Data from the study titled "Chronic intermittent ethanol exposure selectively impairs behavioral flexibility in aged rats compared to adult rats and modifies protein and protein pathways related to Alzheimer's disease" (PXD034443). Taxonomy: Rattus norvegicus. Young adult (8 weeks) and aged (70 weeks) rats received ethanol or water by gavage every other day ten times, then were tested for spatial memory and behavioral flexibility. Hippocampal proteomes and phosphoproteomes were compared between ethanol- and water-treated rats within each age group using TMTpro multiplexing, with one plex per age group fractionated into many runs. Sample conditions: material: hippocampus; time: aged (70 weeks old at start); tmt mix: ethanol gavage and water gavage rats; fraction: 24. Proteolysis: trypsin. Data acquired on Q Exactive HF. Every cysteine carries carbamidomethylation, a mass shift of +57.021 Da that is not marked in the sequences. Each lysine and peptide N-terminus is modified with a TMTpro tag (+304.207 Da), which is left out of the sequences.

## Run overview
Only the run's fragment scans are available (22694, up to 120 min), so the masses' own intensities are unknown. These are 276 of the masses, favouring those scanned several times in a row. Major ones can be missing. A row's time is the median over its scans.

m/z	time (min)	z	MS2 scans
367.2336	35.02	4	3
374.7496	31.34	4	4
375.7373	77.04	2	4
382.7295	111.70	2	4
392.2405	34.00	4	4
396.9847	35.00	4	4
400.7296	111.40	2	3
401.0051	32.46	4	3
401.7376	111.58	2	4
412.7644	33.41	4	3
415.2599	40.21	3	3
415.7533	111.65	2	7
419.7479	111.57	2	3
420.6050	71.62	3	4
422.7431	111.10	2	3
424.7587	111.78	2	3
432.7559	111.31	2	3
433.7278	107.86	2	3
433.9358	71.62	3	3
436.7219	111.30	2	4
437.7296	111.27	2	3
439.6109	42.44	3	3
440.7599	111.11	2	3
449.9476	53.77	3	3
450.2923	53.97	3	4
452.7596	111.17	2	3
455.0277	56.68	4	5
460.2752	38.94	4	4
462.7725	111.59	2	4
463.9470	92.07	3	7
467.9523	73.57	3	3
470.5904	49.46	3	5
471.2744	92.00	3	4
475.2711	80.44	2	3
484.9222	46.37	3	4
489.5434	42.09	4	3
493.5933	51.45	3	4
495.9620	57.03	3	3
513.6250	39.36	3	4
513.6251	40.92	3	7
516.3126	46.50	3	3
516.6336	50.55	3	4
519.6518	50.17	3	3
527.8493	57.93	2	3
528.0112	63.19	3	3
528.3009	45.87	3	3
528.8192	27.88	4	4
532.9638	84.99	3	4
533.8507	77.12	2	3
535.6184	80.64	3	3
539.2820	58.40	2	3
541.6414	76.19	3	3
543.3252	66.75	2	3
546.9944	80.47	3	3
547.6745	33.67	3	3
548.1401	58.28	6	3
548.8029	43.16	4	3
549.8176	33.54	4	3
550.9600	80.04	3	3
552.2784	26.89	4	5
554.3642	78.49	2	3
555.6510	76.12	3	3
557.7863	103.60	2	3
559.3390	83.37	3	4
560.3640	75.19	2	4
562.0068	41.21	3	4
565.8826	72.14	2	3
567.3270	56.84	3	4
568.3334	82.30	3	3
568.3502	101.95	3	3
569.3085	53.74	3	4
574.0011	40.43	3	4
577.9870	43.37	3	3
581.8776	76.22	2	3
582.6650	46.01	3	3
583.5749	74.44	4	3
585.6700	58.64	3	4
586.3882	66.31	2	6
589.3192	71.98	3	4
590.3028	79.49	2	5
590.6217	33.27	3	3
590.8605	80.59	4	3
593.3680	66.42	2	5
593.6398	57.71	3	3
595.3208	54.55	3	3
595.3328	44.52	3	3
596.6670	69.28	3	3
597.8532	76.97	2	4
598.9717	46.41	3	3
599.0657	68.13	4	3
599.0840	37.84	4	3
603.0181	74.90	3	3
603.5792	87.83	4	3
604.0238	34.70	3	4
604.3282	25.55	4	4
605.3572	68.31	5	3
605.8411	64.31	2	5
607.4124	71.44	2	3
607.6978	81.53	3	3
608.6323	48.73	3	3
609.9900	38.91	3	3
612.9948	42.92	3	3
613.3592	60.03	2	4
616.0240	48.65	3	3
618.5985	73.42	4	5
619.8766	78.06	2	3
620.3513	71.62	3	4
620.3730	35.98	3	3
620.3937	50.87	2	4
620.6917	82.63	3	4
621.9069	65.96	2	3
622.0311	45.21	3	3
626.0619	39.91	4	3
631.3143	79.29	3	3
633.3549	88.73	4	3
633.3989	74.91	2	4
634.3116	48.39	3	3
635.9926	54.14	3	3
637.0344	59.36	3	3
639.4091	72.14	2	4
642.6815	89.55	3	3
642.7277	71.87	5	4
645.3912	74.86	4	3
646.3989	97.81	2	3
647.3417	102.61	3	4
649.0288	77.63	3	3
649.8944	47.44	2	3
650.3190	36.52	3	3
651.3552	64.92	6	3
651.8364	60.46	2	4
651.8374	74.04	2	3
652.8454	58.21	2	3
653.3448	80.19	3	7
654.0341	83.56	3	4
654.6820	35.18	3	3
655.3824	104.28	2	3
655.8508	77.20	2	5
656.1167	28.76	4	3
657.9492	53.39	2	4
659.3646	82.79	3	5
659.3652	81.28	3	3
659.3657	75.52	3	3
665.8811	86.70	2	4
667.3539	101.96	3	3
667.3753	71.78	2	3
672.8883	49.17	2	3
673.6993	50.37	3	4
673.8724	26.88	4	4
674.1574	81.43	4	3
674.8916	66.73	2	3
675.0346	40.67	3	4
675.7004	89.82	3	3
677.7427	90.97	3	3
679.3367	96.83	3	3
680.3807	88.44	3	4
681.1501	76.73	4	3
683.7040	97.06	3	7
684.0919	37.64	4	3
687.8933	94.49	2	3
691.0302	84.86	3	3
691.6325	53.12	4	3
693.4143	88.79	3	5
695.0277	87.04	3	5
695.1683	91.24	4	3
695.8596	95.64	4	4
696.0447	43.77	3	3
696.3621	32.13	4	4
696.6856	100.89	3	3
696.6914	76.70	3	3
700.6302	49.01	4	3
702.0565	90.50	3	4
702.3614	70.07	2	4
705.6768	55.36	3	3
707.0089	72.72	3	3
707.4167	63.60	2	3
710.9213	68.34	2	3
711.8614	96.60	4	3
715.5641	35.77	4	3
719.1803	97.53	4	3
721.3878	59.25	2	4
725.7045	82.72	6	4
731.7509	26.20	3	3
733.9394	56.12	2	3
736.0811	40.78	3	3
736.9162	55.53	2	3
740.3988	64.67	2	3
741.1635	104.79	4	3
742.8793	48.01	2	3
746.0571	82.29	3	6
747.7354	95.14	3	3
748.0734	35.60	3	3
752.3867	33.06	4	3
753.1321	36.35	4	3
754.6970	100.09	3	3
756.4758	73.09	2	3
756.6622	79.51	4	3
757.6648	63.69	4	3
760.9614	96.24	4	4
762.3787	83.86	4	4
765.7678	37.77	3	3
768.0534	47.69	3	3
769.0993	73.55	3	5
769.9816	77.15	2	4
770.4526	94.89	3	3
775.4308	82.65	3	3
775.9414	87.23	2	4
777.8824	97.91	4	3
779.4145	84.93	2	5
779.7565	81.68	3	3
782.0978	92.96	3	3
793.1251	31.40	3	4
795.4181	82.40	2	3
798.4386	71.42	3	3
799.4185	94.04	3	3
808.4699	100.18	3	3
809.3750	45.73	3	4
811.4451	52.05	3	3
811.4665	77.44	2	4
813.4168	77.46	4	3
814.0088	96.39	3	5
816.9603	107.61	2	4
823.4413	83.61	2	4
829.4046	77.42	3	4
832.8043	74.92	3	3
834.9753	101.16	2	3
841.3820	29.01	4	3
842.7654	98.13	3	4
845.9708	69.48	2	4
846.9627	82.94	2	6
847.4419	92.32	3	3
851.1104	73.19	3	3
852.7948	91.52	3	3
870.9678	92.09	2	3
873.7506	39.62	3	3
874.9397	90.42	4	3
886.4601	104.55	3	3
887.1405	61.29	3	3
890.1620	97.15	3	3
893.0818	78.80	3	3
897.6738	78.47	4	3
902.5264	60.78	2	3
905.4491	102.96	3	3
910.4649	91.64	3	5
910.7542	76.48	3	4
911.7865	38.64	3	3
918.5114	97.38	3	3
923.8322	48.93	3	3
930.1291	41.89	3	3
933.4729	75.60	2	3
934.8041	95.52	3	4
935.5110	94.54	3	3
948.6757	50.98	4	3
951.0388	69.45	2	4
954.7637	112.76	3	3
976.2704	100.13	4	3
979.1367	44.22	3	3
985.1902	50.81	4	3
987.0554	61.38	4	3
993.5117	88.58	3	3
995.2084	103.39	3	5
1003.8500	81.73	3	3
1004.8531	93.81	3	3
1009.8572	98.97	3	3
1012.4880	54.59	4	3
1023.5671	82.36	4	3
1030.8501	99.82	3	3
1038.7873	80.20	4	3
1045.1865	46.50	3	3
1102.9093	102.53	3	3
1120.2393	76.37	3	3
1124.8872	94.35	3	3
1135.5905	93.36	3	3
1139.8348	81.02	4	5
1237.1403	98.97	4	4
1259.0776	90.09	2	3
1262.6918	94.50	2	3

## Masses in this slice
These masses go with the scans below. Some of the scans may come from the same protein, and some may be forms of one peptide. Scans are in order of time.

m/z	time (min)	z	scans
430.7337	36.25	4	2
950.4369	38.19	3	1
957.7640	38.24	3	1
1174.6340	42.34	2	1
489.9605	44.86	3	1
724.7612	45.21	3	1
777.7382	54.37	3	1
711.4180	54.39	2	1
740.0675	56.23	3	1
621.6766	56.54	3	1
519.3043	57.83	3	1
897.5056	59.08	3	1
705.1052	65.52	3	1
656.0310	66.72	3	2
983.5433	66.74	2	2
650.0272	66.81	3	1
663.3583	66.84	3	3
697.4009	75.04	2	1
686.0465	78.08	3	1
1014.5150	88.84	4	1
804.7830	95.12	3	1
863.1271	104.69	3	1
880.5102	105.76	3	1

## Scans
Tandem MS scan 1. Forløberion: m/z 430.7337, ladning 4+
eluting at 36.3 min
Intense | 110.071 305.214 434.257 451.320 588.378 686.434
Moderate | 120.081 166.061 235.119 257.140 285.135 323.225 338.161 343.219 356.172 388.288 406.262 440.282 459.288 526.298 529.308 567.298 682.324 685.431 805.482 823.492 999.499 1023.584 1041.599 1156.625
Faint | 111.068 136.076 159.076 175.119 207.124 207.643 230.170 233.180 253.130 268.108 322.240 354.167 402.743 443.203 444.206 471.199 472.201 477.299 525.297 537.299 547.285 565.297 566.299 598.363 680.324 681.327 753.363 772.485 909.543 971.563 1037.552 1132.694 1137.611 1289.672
Peptide call: EMDAFHPHK [confident, 99%]
Source protein: Nidogen 1 (Nid1, F1LM84)
Fragment annotation:
mz,ion
451.32,y1
588.38,y2
685.43,y3
343.22,y3 2+
434.26,b1
565.30,b2
680.32,b3
1137.61,y7-H2O
547.29,b2-H2O
406.26,a1
537.30,a2
207.12,int HP-CO
235.12,int HP
257.14,int FH-CO
285.14,int FH
356.17,int AFH
471.20,int DAFH
110.07,imm. H
120.08,imm. F
305.21,cleaved tag

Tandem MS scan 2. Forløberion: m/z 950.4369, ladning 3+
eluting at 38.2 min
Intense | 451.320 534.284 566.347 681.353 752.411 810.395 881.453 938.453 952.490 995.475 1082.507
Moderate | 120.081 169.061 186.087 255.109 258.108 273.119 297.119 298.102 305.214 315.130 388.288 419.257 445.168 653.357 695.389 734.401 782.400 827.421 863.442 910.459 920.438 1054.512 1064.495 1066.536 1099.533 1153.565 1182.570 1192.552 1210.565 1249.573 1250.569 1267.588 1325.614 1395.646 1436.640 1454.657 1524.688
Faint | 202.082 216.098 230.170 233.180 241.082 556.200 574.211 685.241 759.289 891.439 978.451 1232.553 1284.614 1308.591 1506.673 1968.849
Peptide call: NDFEQGSQGQEGDSNAEGEDK [confident, 99%]
Source protein: SPARC-like protein 1 (Sparcl1, P24054)
Fragment annotation:
mz,ion
451.32,y1
566.35,y2
695.39,y3
752.41,y4
881.45,y5
952.49,y6
1066.54,y7
1153.57,y8
1325.61,y10
1454.66,y11
419.26,b1
534.28,b2
681.35,b3
810.40,b4
938.45,b5
995.48,b6
1082.51,b7
1210.57,b8
1267.59,b9
1395.65,b10
1524.69,b11
1968.85,b16
734.40,y4-H2O
863.44,y5-H2O
1308.59,y10-NH3
1436.64,y11-H2O
920.44,b5-H2O
978.45,b6-NH3
1064.50,b7-H2O
1192.55,b8-H2O
1249.57,b9-H2O
1250.57,b9-NH3
1506.67,b11-H2O
653.36,a3
782.40,a4
910.46,a5
1054.51,a7
1182.57,a8
186.09,int QG
202.08,int SN
216.10,int SQ
255.11,int QGS-H2O
258.11,int EQ
273.12,int QGS
297.12,int EQG-H2O
315.13,int EQG
120.08,imm. F
305.21,cleaved tag

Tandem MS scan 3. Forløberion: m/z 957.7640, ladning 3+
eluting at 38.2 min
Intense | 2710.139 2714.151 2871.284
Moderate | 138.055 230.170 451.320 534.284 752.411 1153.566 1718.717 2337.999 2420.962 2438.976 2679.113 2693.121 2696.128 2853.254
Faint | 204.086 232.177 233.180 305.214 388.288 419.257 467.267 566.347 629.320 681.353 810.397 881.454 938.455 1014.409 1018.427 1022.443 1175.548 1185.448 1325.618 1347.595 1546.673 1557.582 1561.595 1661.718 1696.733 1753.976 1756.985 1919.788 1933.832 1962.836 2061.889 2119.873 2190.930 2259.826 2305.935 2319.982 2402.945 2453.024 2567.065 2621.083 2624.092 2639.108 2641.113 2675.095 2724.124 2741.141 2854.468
Relative to scan 2, this peptide measures about 21.98 Da heavier. The peaks in common include that scan's b3, b4, b5, y1, y2, y4, y5 and y8. Shifted by that mass: scan 2's y10 to 1347.60.
Peptide call: NDFEQGSQGQEGDSNAEGEDK with a sodium ion in place of a proton (+21.982 Da); the site is not settled [fairly confident, 90%]
Source protein: SPARC-like protein 1 (Sparcl1, P24054)
Fragment annotation:
mz,ion
451.32,y1
566.35,y2
752.41,y4
881.45,y5
1153.57,y8
1347.60,y10
1661.72,y13
1933.83,y16
2061.89,y17
2190.93,y18
2338.00,y19
2453.02,y20
419.26,b1
534.28,b2
681.35,b3
810.40,b4
938.46,b5
1718.72,b13
1919.79,b15
2119.87,b17
2305.94,b19
2420.96,b20
1022.44,y17-H2O 2+
2319.98,y19-H2O
2402.95,b20-H2O
2871.28,parent
305.21,cleaved tag

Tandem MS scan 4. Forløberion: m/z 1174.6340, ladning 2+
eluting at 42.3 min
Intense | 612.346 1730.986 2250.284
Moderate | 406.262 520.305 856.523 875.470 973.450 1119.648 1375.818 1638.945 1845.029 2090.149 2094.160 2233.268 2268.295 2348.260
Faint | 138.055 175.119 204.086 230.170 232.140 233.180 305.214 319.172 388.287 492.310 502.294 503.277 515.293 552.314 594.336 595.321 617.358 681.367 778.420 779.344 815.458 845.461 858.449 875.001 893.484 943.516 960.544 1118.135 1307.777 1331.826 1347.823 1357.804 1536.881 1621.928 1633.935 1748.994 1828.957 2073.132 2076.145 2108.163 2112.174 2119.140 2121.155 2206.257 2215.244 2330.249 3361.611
Peptide call: TNPPTQKPPS[Phospho]PPVSGR [confident, 99%]
Source protein: Abl interactor 1 (Abi1, Q9QZM5)
Fragment annotation:
mz,ion
175.12,y1
232.14,y2
319.17,y3
515.29,y5
612.35,y6
779.34,y7
973.45,y9
1828.96,y14
406.26,b1
520.31,b2
617.36,b3
815.46,b5
943.52,b6
1375.82,b7
594.34,y6-H2O
595.32,y6-NH3
681.37,y7-H3PO4
778.42,y8-H3PO4
875.47,y9-H3PO4
1307.78,y10-H3PO4
1536.88,y12-H3PO4
1633.94,y13-H3PO4
1730.99,y14-H3PO4
1845.03,y15-H3PO4
502.29,b2-H2O
503.28,b2-NH3
1357.80,b7-H2O
1638.95,b10-H3PO4
492.31,a2
1347.82,a7
2348.26,parent
856.52,int PPTQK
305.21,cleaved tag

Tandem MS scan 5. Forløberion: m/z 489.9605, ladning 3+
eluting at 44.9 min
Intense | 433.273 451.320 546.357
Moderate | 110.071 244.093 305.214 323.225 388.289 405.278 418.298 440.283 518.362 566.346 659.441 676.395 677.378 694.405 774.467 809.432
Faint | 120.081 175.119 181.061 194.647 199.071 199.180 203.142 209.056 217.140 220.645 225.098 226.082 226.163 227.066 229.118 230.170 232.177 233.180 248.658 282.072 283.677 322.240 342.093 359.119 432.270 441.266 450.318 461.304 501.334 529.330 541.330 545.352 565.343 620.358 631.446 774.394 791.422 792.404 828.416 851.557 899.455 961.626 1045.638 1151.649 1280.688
Peptide call: QIIDQDK [confident, 99%]
Source protein: Tight junction protein ZO-1 (Tjp1, A0A0G2K2P5)
Fragment annotation:
mz,ion
451.32,y1
226.16,y1 2+
566.35,y2
283.68,y2 2+
694.41,y3
809.43,y4
433.27,b1
546.36,b2
659.44,b3
774.47,b4
676.40,y3-H2O
677.38,y3-NH3
791.42,y4-H2O
792.40,y4-NH3
529.33,b2-NH3
405.28,a1
518.36,a2
631.45,a3
229.12,int ID
244.09,int DQ
359.12,int DQD
305.21,cleaved tag

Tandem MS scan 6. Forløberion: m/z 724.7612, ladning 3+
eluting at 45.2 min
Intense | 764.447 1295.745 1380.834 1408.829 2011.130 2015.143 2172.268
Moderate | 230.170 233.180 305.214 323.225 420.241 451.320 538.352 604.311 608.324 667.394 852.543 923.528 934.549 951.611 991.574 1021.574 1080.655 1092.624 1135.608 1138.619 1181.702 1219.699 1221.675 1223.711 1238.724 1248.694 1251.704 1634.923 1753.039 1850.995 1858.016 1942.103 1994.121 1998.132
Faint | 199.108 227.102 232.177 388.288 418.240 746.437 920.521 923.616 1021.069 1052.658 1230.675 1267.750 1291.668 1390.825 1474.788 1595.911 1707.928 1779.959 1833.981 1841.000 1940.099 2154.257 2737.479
Peptide call: DKVETGGLPESK [confident, 99%]
Source protein: La-related protein 7 (Larp7, M0R7D1)
Fragment annotation:
mz,ion
451.32,y1
538.35,y2
667.39,y3
764.45,y4
934.55,y6
991.57,y7
1092.62,y8
1221.68,y9
1753.04,y11
420.24,b1
852.54,b2
951.61,b3
1080.66,b4
1181.70,b5
1238.72,b6
1295.75,b7
1408.83,b8
1634.92,b10
746.44,y4-H2O
1390.83,b8-H2O
923.62,a3
1052.66,a4
1267.75,a7
1380.83,a8
2172.27,parent
199.11,int PE-CO
227.10,int PE
305.21,cleaved tag

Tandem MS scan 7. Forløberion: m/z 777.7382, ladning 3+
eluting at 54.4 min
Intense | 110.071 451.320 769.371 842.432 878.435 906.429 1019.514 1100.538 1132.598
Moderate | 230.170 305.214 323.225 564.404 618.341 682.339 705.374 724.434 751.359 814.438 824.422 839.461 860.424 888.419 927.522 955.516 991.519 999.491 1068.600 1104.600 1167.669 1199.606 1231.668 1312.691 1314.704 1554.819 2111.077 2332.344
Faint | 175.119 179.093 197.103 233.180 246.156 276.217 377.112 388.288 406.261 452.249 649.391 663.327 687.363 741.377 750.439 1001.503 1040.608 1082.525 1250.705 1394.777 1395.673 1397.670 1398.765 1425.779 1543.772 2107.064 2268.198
Peptide call: M[Oxidation]TESHLLVTCDCLK [confident, 99%]
Source protein: Adaptor protein, phosphotyrosine interacting with PH domain and leucine zipper 1 (Appl1, A0ABK0M7T7)
Fragment annotation:
mz,ion
451.32,y1
564.40,y2
724.43,y3
839.46,y4
999.49,y5
1100.54,y6
1199.61,y7
1312.69,y8
1425.78,y9
452.25,b1
682.34,b3
769.37,b4
906.43,b5
1019.51,b6
1132.60,b7
1231.67,b8
1082.53,y6-H2O
618.34,b3-CH4SO
705.37,b4-CH4SO
751.36,b4-H2O
842.43,b5-CH4SO
888.42,b5-H2O
955.52,b6-CH4SO
1001.50,b6-H2O
1068.60,b7-CH4SO
1167.67,b8-CH4SO
1314.70,b9-H2O
1543.77,b11-CH4SO
741.38,a4
878.44,a5
991.52,a6
1104.60,a7
377.11,int TCD
110.07,imm. H
305.21,cleaved tag

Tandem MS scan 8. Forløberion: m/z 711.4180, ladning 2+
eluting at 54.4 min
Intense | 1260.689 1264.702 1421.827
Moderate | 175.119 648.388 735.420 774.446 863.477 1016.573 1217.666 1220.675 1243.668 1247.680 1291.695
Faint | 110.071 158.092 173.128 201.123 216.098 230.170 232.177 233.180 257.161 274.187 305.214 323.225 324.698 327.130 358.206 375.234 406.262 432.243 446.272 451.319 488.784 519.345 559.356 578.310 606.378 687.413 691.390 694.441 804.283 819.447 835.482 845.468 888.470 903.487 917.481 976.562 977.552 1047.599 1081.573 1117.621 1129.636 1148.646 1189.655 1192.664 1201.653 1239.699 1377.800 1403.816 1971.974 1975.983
Peptide call: TLESQLATVR [confident, 99%]
Source protein: Coiled-coil and C2 domain-containing protein 1B (Cc2d1b, Q5FVK6)
Fragment annotation:
mz,ion
175.12,y1
274.19,y2
375.23,y3
446.27,y4
559.36,y5
687.41,y6
774.45,y7
903.49,y8
1016.57,y9
406.26,b1
519.35,b2
648.39,b3
735.42,b4
863.48,b5
976.56,b6
1047.60,b7
1148.65,b8
158.09,y1-NH3
257.16,y2-NH3
358.21,y3-NH3
845.47,b5-H2O
835.48,a5
1421.83,parent
305.21,cleaved tag

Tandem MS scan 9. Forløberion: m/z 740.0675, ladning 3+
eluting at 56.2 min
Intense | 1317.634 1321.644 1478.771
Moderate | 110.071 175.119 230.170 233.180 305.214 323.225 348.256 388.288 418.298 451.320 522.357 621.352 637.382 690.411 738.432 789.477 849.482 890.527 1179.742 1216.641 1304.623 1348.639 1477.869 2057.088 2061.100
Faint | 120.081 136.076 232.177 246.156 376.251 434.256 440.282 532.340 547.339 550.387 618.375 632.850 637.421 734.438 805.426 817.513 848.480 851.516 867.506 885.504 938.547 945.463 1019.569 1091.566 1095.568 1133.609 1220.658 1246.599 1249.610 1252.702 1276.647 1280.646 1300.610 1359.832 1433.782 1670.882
Peptide call: INGTVTENM[Oxidation]SLTDAK [confident, 99%]
Source protein: Tight junction protein ZO-1 (Tjp1, A0A0G2K2P5)
Fragment annotation:
mz,ion
451.32,y1
522.36,y2
637.38,y3
738.43,y4
851.52,y5
938.55,y6
418.30,b1
532.34,b2
690.41,b4
789.48,b5
890.53,b6
1019.57,b7
1133.61,b8
1280.65,b9
1216.64,b9-CH4SO
305.21,cleaved tag
Another precursor seems to contribute: AASSLNLSNGETESVK, 3+, precursor 739.07. Ions: y2 550.39, b4 621.35, y3 637.42, b5 734.44, b6 848.48, y5 867.51

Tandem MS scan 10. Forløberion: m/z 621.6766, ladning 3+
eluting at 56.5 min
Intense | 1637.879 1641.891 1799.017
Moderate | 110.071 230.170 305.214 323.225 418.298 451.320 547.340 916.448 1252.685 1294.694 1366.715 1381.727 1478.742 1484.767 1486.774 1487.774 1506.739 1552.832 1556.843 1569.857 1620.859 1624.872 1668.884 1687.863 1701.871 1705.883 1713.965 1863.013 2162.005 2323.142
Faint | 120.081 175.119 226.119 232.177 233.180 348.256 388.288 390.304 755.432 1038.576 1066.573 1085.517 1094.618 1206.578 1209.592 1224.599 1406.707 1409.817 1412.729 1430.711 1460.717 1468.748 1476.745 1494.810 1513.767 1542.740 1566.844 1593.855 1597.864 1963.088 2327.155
Peptide call: unidentified

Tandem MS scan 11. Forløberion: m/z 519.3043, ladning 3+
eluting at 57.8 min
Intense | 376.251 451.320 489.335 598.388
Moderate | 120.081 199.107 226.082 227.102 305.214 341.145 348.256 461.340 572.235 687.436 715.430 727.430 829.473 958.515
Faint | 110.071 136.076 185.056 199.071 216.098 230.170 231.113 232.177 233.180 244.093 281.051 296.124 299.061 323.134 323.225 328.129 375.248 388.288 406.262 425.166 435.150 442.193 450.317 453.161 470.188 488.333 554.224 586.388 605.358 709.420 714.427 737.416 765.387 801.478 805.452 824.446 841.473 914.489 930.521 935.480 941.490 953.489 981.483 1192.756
Peptide call: ALPENEFK [confident, 99%]
Source protein: Potassium voltage-gated channel subfamily A member 4 (Kcna4, P15385)
Fragment annotation:
mz,ion
451.32,y1
598.39,y2
727.43,y3
841.47,y4
376.25,b1
489.34,b2
586.39,b3
715.43,b4
829.47,b5
958.52,b6
709.42,y3-H2O
824.45,y4-NH3
953.49,y5-NH3
941.49,b6-NH3
348.26,a1
461.34,a2
687.44,a4
801.48,a5
930.52,a6
199.11,int PE-CO
216.10,int EN-CO
226.08,int EN-H2O
227.10,int PE
244.09,int EN
323.13,int PEN-H2O
341.15,int PEN
470.19,int PENE
120.08,imm. F
305.21,cleaved tag

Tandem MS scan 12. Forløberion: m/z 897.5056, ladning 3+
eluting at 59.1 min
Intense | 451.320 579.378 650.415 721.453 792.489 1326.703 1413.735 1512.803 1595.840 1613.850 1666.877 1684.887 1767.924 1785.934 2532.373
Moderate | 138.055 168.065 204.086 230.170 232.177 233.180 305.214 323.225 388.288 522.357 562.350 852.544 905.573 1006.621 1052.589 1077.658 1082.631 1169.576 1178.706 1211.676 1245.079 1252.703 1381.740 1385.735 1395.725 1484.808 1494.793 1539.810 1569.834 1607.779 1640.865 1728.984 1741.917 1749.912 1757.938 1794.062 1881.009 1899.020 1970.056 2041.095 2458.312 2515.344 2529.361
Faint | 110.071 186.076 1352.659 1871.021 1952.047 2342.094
Peptide call: KDTEEDSVTATLAAAQK [confident, 99%]
Source protein: Coiled-coil and C2 domain-containing protein 1B (Cc2d1b, Q5FVK6)
Fragment annotation:
mz,ion
451.32,y1
579.38,y2
650.42,y3
721.45,y4
792.49,y5
905.57,y6
1006.62,y7
1077.66,y8
1178.71,y9
852.54,b2
1082.63,b4
1211.68,b5
1326.70,b6
1413.74,b7
1512.80,b8
1613.85,b9
1684.89,b10
1785.93,b11
1899.02,b12
1970.06,b13
2041.10,b14
562.35,y2-NH3
1395.73,b7-H2O
1494.79,b8-H2O
1595.84,b9-H2O
1666.88,b10-H2O
1767.92,b11-H2O
1881.01,b12-H2O
1952.05,b13-H2O
1385.74,a7
1484.81,a8
1757.94,a11
1871.02,a12
305.21,cleaved tag

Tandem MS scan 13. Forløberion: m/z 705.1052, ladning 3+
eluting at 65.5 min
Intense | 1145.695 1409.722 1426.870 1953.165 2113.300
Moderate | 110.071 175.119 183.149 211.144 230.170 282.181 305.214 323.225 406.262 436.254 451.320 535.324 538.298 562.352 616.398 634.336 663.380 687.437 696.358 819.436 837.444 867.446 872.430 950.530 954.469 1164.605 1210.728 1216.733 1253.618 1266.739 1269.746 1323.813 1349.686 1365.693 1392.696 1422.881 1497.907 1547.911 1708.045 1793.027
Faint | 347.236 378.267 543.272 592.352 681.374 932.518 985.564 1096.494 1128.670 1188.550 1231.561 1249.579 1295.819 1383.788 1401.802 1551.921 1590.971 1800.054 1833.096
Peptide call: TPLAPLAPSLGKPSR [fairly confident, 90%]
Source protein: Neuron navigator 1 (Nav1, D4A5I4)
Fragment annotation:
mz,ion
175.12,y1
1145.70,y8
1216.73,y9
1426.87,y11
1497.91,y12
1708.05,y14
406.26,b1
616.40,b3
687.44,b4
1128.67,y8-NH3
378.27,a1
2113.30,parent
282.18,int PLA
305.21,cleaved tag

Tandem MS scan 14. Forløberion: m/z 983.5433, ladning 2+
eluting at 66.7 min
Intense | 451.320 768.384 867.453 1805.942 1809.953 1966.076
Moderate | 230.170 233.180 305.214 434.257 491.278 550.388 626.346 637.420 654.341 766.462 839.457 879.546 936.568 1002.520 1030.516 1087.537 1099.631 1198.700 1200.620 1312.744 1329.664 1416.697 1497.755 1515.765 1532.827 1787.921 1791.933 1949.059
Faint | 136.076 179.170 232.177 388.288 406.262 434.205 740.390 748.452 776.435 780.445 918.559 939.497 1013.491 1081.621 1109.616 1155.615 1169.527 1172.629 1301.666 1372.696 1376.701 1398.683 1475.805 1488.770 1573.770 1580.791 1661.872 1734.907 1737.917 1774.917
Peptide call: EGYNVYGIESVK [confident, 99%]
Source protein: Glutamate receptor 2 (Gria2, P19491)
Fragment annotation:
mz,ion
451.32,y1
550.39,y2
637.42,y3
766.46,y4
879.55,y5
936.57,y6
1099.63,y7
1198.70,y8
1312.74,y9
1475.81,y10
1532.83,y11
434.26,b1
491.28,b2
654.34,b3
768.38,b4
867.45,b5
1030.52,b6
1087.54,b7
1200.62,b8
1329.66,b9
1416.70,b10
1515.77,b11
748.45,y4-H2O
918.56,y6-H2O
1081.62,y7-H2O
1013.49,b6-NH3
1398.68,b10-H2O
1497.76,b11-H2O
406.26,a1
626.35,a3
740.39,a4
839.46,a5
1002.52,a6
1172.63,a8
1301.67,a9
1966.08,parent
434.21,int GYNV
136.08,imm. Y
305.21,cleaved tag

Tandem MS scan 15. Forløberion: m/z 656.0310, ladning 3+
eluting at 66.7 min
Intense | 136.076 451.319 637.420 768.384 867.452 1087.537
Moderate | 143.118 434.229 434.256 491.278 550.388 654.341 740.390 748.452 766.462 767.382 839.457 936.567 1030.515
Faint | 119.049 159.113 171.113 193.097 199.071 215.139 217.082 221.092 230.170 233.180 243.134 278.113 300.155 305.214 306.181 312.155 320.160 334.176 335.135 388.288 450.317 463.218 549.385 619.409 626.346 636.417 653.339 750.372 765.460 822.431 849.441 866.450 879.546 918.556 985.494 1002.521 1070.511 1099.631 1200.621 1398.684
Same neutral mass as scan 14, in a different charge state and at about the same time. The peaks in common include scan 14's b8, y1, y2, y3, y4, y5, y6 and y7.
Peptide call: EGYNVYGIESVK [confident, 99%]
Source protein: Glutamate receptor 2 (Gria2, P19491)
Fragment annotation:
mz,ion
451.32,y1
550.39,y2
637.42,y3
766.46,y4
879.55,y5
936.57,y6
1099.63,y7
434.26,b1
491.28,b2
654.34,b3
768.38,b4
867.45,b5
1030.52,b6
1087.54,b7
1200.62,b8
619.41,y3-H2O
748.45,y4-H2O
918.56,y6-H2O
750.37,b4-H2O
849.44,b5-H2O
1070.51,b7-NH3
1398.68,b10-H2O
626.35,a3
740.39,a4
839.46,a5
1002.52,a6
143.12,int GI-CO
171.11,int GI
193.10,int GY-CO
199.07,int ES-H2O
215.14,int IE-CO
217.08,int ES
221.09,int GY
243.13,int IE
278.11,int YN
300.16,int GIE
320.16,int VYG
334.18,int YGI
335.14,int GYN
463.22,int YGIE
136.08,imm. Y
305.21,cleaved tag

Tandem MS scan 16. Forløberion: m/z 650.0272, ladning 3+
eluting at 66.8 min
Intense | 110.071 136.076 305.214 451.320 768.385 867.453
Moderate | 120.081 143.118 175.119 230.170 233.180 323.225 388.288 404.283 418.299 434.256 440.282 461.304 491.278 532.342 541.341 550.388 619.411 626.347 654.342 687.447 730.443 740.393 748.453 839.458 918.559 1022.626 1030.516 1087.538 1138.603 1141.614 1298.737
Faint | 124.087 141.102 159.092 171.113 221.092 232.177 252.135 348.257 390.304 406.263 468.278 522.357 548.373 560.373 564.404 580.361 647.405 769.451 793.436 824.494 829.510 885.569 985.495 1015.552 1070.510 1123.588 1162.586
Against scan 15, the neutral mass is about 18.01 Da lighter. Shared peaks include that scan's b2, b3, b4, b5, b6, b7, y1 and y2. Shifted by that mass: scan 15's y3 to 619.41, y4 to 748.45, y6 to 918.56.
Peptide call: EGYNVYGIES[Dehydrated]VK [fairly confident, 85%]; alternatively EGYNVYGIE[Dehydrated]SVK [doubtful, 5%]
Localization is not certain.
Source protein: Glutamate receptor 2 (Gria2, P19491)
Fragment annotation, assuming the first:
mz,ion
451.32,y1
550.39,y2
619.41,y3
748.45,y4
918.56,y6
434.26,b1
491.28,b2
654.34,b3
768.39,b4
867.45,b5
1030.52,b6
1087.54,b7
730.44,y4-H2O
1070.51,b7-NH3
406.26,a1
626.35,a3
740.39,a4
839.46,a5
143.12,int GI-CO
171.11,int GI
221.09,int GY
136.08,imm. Y
305.21,cleaved tag

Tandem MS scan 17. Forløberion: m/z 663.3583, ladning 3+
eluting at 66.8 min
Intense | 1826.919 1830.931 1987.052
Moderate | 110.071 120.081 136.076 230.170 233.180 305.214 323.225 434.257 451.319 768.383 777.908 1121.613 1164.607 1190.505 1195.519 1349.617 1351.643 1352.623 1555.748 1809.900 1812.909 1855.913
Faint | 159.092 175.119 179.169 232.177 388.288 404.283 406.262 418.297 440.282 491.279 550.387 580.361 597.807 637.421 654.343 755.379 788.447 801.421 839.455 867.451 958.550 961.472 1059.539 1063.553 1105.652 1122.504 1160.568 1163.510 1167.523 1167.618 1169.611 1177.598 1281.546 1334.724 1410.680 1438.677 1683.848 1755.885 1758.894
Relative to scan 14, the neutral mass is about 21.98 Da heavier. The peaks in common include scan 14's b1, b2, b3, b4, b5, y1, y2 and y3. Moved by the same mass: that scan's b9 to 1351.64, b10 to 1438.68, y4 to 788.45, y6 to 958.55, y7 to 1121.61.
Peptide call: EGYNVYGIESVK with a sodium ion in place of a proton (+21.982 Da) (unlocalised) [fairly confident, 90%]
Source protein: Glutamate receptor 2 (Gria2, P19491)
Fragment annotation:
mz,ion
451.32,y1
550.39,y2
637.42,y3
788.45,y4
958.55,y6
1121.61,y7
1334.72,y9
777.91,y11 2+
434.26,b1
491.28,b2
654.34,b3
768.38,b4
867.45,b5
1351.64,b9
1438.68,b10
406.26,a1
839.46,a5
1410.68,a10
136.08,imm. Y
305.21,cleaved tag

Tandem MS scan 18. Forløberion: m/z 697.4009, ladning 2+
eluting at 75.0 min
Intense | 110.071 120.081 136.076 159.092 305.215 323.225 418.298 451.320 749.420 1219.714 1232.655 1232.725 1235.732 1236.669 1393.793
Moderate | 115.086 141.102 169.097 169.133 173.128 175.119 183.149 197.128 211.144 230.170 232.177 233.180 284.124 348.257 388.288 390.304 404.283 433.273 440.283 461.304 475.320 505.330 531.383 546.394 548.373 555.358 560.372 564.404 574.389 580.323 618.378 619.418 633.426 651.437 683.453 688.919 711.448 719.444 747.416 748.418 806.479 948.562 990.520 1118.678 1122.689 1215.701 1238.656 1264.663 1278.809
Peptide call: VMLASWVQR [fairly confident, 90%]
Source protein: Ribosyldihydronicotinamide dehydrogenase [quinone] (Nqo2, Q6AY80)
Fragment annotation:
mz,ion
175.12,y1
990.52,y8
404.28,b1
719.44,b4
806.48,b5
1393.79,parent
159.09,imm. W
305.22,cleaved tag

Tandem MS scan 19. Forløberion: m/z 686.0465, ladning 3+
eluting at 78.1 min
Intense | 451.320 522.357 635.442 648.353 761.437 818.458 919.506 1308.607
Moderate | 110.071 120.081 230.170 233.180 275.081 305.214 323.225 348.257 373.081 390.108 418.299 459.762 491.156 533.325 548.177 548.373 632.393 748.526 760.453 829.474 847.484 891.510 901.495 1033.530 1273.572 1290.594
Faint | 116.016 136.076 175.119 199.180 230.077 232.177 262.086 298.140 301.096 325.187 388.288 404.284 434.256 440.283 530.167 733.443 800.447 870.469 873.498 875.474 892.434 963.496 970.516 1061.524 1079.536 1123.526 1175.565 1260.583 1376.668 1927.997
Peptide call: LDDLGTCNDLIAK [confident, 99%]
Source protein: Oxysterol-binding protein (Osbp2, D3ZHG4)
Fragment annotation:
mz,ion
451.32,y1
522.36,y2
635.44,y3
748.53,y4
418.30,b1
533.33,b2
648.35,b3
761.44,b4
818.46,b5
919.51,b6
1079.54,b7
1308.61,b9
800.45,b5-H2O
901.50,b6-H2O
1061.52,b7-H2O
1175.57,b8-H2O
1290.59,b9-H2O
733.44,a4
891.51,a6
230.08,int ND
262.09,int TC
275.08,int CN
390.11,int CND
491.16,int TCND
305.21,cleaved tag

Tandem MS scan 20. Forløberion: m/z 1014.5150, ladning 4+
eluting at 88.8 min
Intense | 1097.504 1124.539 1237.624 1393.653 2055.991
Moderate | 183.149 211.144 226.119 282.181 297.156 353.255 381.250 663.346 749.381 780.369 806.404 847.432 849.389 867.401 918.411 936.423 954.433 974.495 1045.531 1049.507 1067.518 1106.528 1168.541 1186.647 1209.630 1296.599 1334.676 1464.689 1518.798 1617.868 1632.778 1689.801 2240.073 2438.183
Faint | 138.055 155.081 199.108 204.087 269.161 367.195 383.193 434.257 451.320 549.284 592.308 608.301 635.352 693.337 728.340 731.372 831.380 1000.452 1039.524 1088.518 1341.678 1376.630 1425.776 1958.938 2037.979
Peptide call: EN[Deamidated]SGSSSIGIPIAVPTPSPPTAGPAAPGAAPGSQYGTMTR [confident, 99%]
Source protein: Abl interactor 1 (Abi1, Q9QZM5)
Fragment annotation:
mz,ion
728.34,y6
1000.45,y9
1097.50,y10
1168.54,y11
1296.60,y13
1393.65,y14
1464.69,y15
1632.78,y17
1689.80,y18
1958.94,y21
2055.99,y22
2240.07,y24
2438.18,y26
434.26,b1
549.28,b2
693.34,b4
780.37,b5
867.40,b6
954.43,b7
1067.52,b8
1124.54,b9
1237.62,b10
1334.68,b11
1518.80,b13
1617.87,b14
1376.63,y14-NH3
2037.98,y22-H2O
849.39,b6-H2O
936.42,b7-H2O
1049.51,b8-H2O
1106.53,b9-H2O
1039.52,a8
1209.63,a10
155.08,int GP
183.15,int IP-CO
199.11,int PT
211.14,int IP
226.12,int AGP
282.18,int PIA
297.16,int AGPA
367.20,int PPTA
381.25,int IGIP
383.19,int PTPS

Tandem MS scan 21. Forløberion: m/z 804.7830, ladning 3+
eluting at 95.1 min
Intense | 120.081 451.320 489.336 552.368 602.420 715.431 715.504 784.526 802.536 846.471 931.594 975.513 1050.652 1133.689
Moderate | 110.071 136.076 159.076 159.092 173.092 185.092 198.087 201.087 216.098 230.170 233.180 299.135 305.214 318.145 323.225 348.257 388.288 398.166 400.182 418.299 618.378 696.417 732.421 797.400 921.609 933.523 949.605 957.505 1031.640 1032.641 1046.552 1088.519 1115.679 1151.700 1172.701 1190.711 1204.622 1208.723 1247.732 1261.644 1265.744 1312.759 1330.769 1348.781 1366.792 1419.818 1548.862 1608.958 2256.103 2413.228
Peptide call: LALLSFTTGGTAEMYTK [confident, 99%]
Source protein: Ribosyldihydronicotinamide dehydrogenase [quinone] (Nqo2, Q6AY80)
Fragment annotation:
mz,ion
451.32,y1
552.37,y2
715.43,y3
846.47,y4
975.51,y5
1046.55,y6
1204.62,y8
1261.64,y9
418.30,b1
489.34,b2
602.42,b3
715.50,b4
802.54,b5
949.61,b6
1050.65,b7
1151.70,b8
1208.72,b9
1265.74,b10
1366.79,b11
957.51,y5-H2O
797.40,y12-NH3 2+
784.53,b5-H2O
931.59,b6-H2O
1032.64,b7-H2O
1133.69,b8-H2O
1190.71,b9-H2O
1247.73,b10-H2O
1348.78,b11-H2O
1419.82,b12-H2O
1548.86,b13-H2O
921.61,a6
159.08,int TG
173.09,int TA
198.09,int TGG-H2O
201.09,int AE
216.10,int TGG
120.08,imm. F
136.08,imm. Y
305.21,cleaved tag

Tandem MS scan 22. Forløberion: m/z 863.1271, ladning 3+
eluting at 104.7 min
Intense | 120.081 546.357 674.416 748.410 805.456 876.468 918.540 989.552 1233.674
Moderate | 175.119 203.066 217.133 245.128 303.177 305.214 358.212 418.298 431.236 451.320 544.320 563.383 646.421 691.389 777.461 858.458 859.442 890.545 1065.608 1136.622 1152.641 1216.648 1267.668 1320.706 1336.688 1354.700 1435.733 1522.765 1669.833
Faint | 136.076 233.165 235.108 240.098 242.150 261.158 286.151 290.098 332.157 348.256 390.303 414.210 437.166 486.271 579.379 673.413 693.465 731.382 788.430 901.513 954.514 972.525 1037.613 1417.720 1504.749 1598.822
Peptide call: LQQMLFSDSPFLQGFLQQR [confident, 99%]
Source protein: Protein Aster-A (Gramd1a, Q3KR56)
Fragment annotation:
mz,ion
175.12,y1
303.18,y2
431.24,y3
544.32,y4
691.39,y5
748.41,y6
876.47,y7
989.55,y8
1136.62,y9
1233.67,y10
1320.71,y11
1435.73,y12
1522.77,y13
1669.83,y14
418.30,b1
546.36,b2
674.42,b3
805.46,b4
918.54,b5
1065.61,b6
1152.64,b7
1267.67,b8
1354.70,b9
1598.82,b11
286.15,y2-NH3
414.21,y3-NH3
731.38,y6-NH3
859.44,y7-NH3
972.53,y8-NH3
1216.65,y10-NH3
1417.72,y12-H2O
1504.75,y13-H2O
788.43,b4-NH3
901.51,b5-NH3
1336.69,b9-H2O
390.30,a1
646.42,a3
777.46,a4
890.55,a5
1037.61,a6
203.07,int SD
217.13,int PF-CO
233.17,int LF-CO
235.11,int FS
242.15,int LQ
245.13,int PF
261.16,int LF
290.10,int SDS
358.21,int PFL
437.17,int FSDS
486.27,int PFLQ
120.08,imm. F
305.21,cleaved tag

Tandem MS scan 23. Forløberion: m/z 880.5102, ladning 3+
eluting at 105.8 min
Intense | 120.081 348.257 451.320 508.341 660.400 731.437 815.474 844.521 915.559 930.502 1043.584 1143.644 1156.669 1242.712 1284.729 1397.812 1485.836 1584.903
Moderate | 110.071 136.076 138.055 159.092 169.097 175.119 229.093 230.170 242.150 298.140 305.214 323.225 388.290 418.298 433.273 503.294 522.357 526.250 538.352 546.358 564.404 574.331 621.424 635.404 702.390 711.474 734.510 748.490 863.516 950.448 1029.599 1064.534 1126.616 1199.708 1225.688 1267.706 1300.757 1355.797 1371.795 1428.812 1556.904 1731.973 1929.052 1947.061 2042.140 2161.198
Peptide call: QINALANNVLQLLDIQASQLR [confident, 99%]
Source protein: Abl interactor 1 (Abi1, Q9QZM5)
Fragment annotation:
mz,ion
175.12,y1
503.29,y4
574.33,y5
702.39,y6
815.47,y7
930.50,y8
1043.58,y9
1156.67,y10
1284.73,y11
1397.81,y12
433.27,b1
546.36,b2
660.40,b3
731.44,b4
844.52,b5
915.56,b6
1029.60,b7
1143.64,b8
1242.71,b9
1355.80,b10
1267.71,y11-NH3
1126.62,b8-NH3
1225.69,b9-NH3
229.09,int NN
242.15,int LQ
305.21,cleaved tag

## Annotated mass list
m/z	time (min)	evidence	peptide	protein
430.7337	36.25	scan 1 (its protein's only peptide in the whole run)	EMDAFHPHK	Nid1 (rests on one peptide)
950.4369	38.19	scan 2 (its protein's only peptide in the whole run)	NDFEQGSQGQEGDSNAEGEDK	Sparcl1 (rests on one peptide)
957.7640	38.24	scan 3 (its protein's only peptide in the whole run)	NDFEQGSQGQEGDSNAEGEDK with a sodium ion in place of a proton (+21.982 Da) (unlocalised)	Sparcl1 (rests on one peptide)
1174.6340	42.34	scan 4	TNPPTQKPPS[Phospho]PPVSGR	Abi1
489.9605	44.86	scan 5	QIIDQDK	Tjp1
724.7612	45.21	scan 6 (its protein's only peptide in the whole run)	DKVETGGLPESK	Larp7 (rests on one peptide)
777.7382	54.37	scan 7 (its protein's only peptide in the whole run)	M[Oxidation]TESHLLVTCDCLK	Appl1 (rests on one peptide)
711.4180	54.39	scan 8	TLESQLATVR	Cc2d1b
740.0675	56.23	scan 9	INGTVTENM[Oxidation]SLTDAK	Tjp1
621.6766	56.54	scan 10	unassigned	-
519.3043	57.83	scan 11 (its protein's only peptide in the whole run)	ALPENEFK	Kcna4 (rests on one peptide)
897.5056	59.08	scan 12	KDTEEDSVTATLAAAQK	Cc2d1b
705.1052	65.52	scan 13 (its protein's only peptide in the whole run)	TPLAPLAPSLGKPSR	Nav1 (rests on one peptide)
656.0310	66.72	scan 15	EGYNVYGIESVK	Gria2
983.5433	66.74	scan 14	EGYNVYGIESVK	Gria2
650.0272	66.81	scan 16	EGYNVYGIES[Dehydrated]VK (site uncertain)	Gria2
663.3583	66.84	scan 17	EGYNVYGIESVK, carrying a sodium ion in place of a proton (+21.982 Da) at an undetermined site	Gria2
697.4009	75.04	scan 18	VMLASWVQR	Nqo2
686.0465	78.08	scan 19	LDDLGTCNDLIAK	Osbp2
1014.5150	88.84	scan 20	EN[Deamidated]SGSSSIGIPIAVPTPSPPTAGPAAPGAAPGSQYGTMTR	Abi1
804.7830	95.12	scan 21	LALLSFTTGGTAEMYTK	Nqo2
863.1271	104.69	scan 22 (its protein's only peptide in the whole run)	LQQMLFSDSPFLQGFLQQR	Gramd1a (rests on one peptide)
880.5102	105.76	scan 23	QINALANNVLQLLDIQASQLR	Abi1

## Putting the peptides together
- Scans 4, 20 and 23: 3 peptides of Abl interactor 1 (Abi1, Q9QZM5). These scans cover residues 64-84, 169-184 and 245-284 of its 476 residues.
- Scans 5 and 9: 2 peptides of Tight junction protein ZO-1 (Tjp1, A0A0G2K2P5). These scans cover residues 232-246 and 696-702 of its 1765 residues.
- Scans 8 and 12: 2 peptides of Coiled-coil and C2 domain-containing protein 1B (Cc2d1b, Q5FVK6). These scans cover residues 203-212 and 455-471 of its 850 residues.
- Scans 18 and 21: 2 peptides of Ribosyldihydronicotinamide dehydrogenase [quinone] (Nqo2, Q6AY80). These scans cover residues 142-158 and 203-211 of its 231 residues.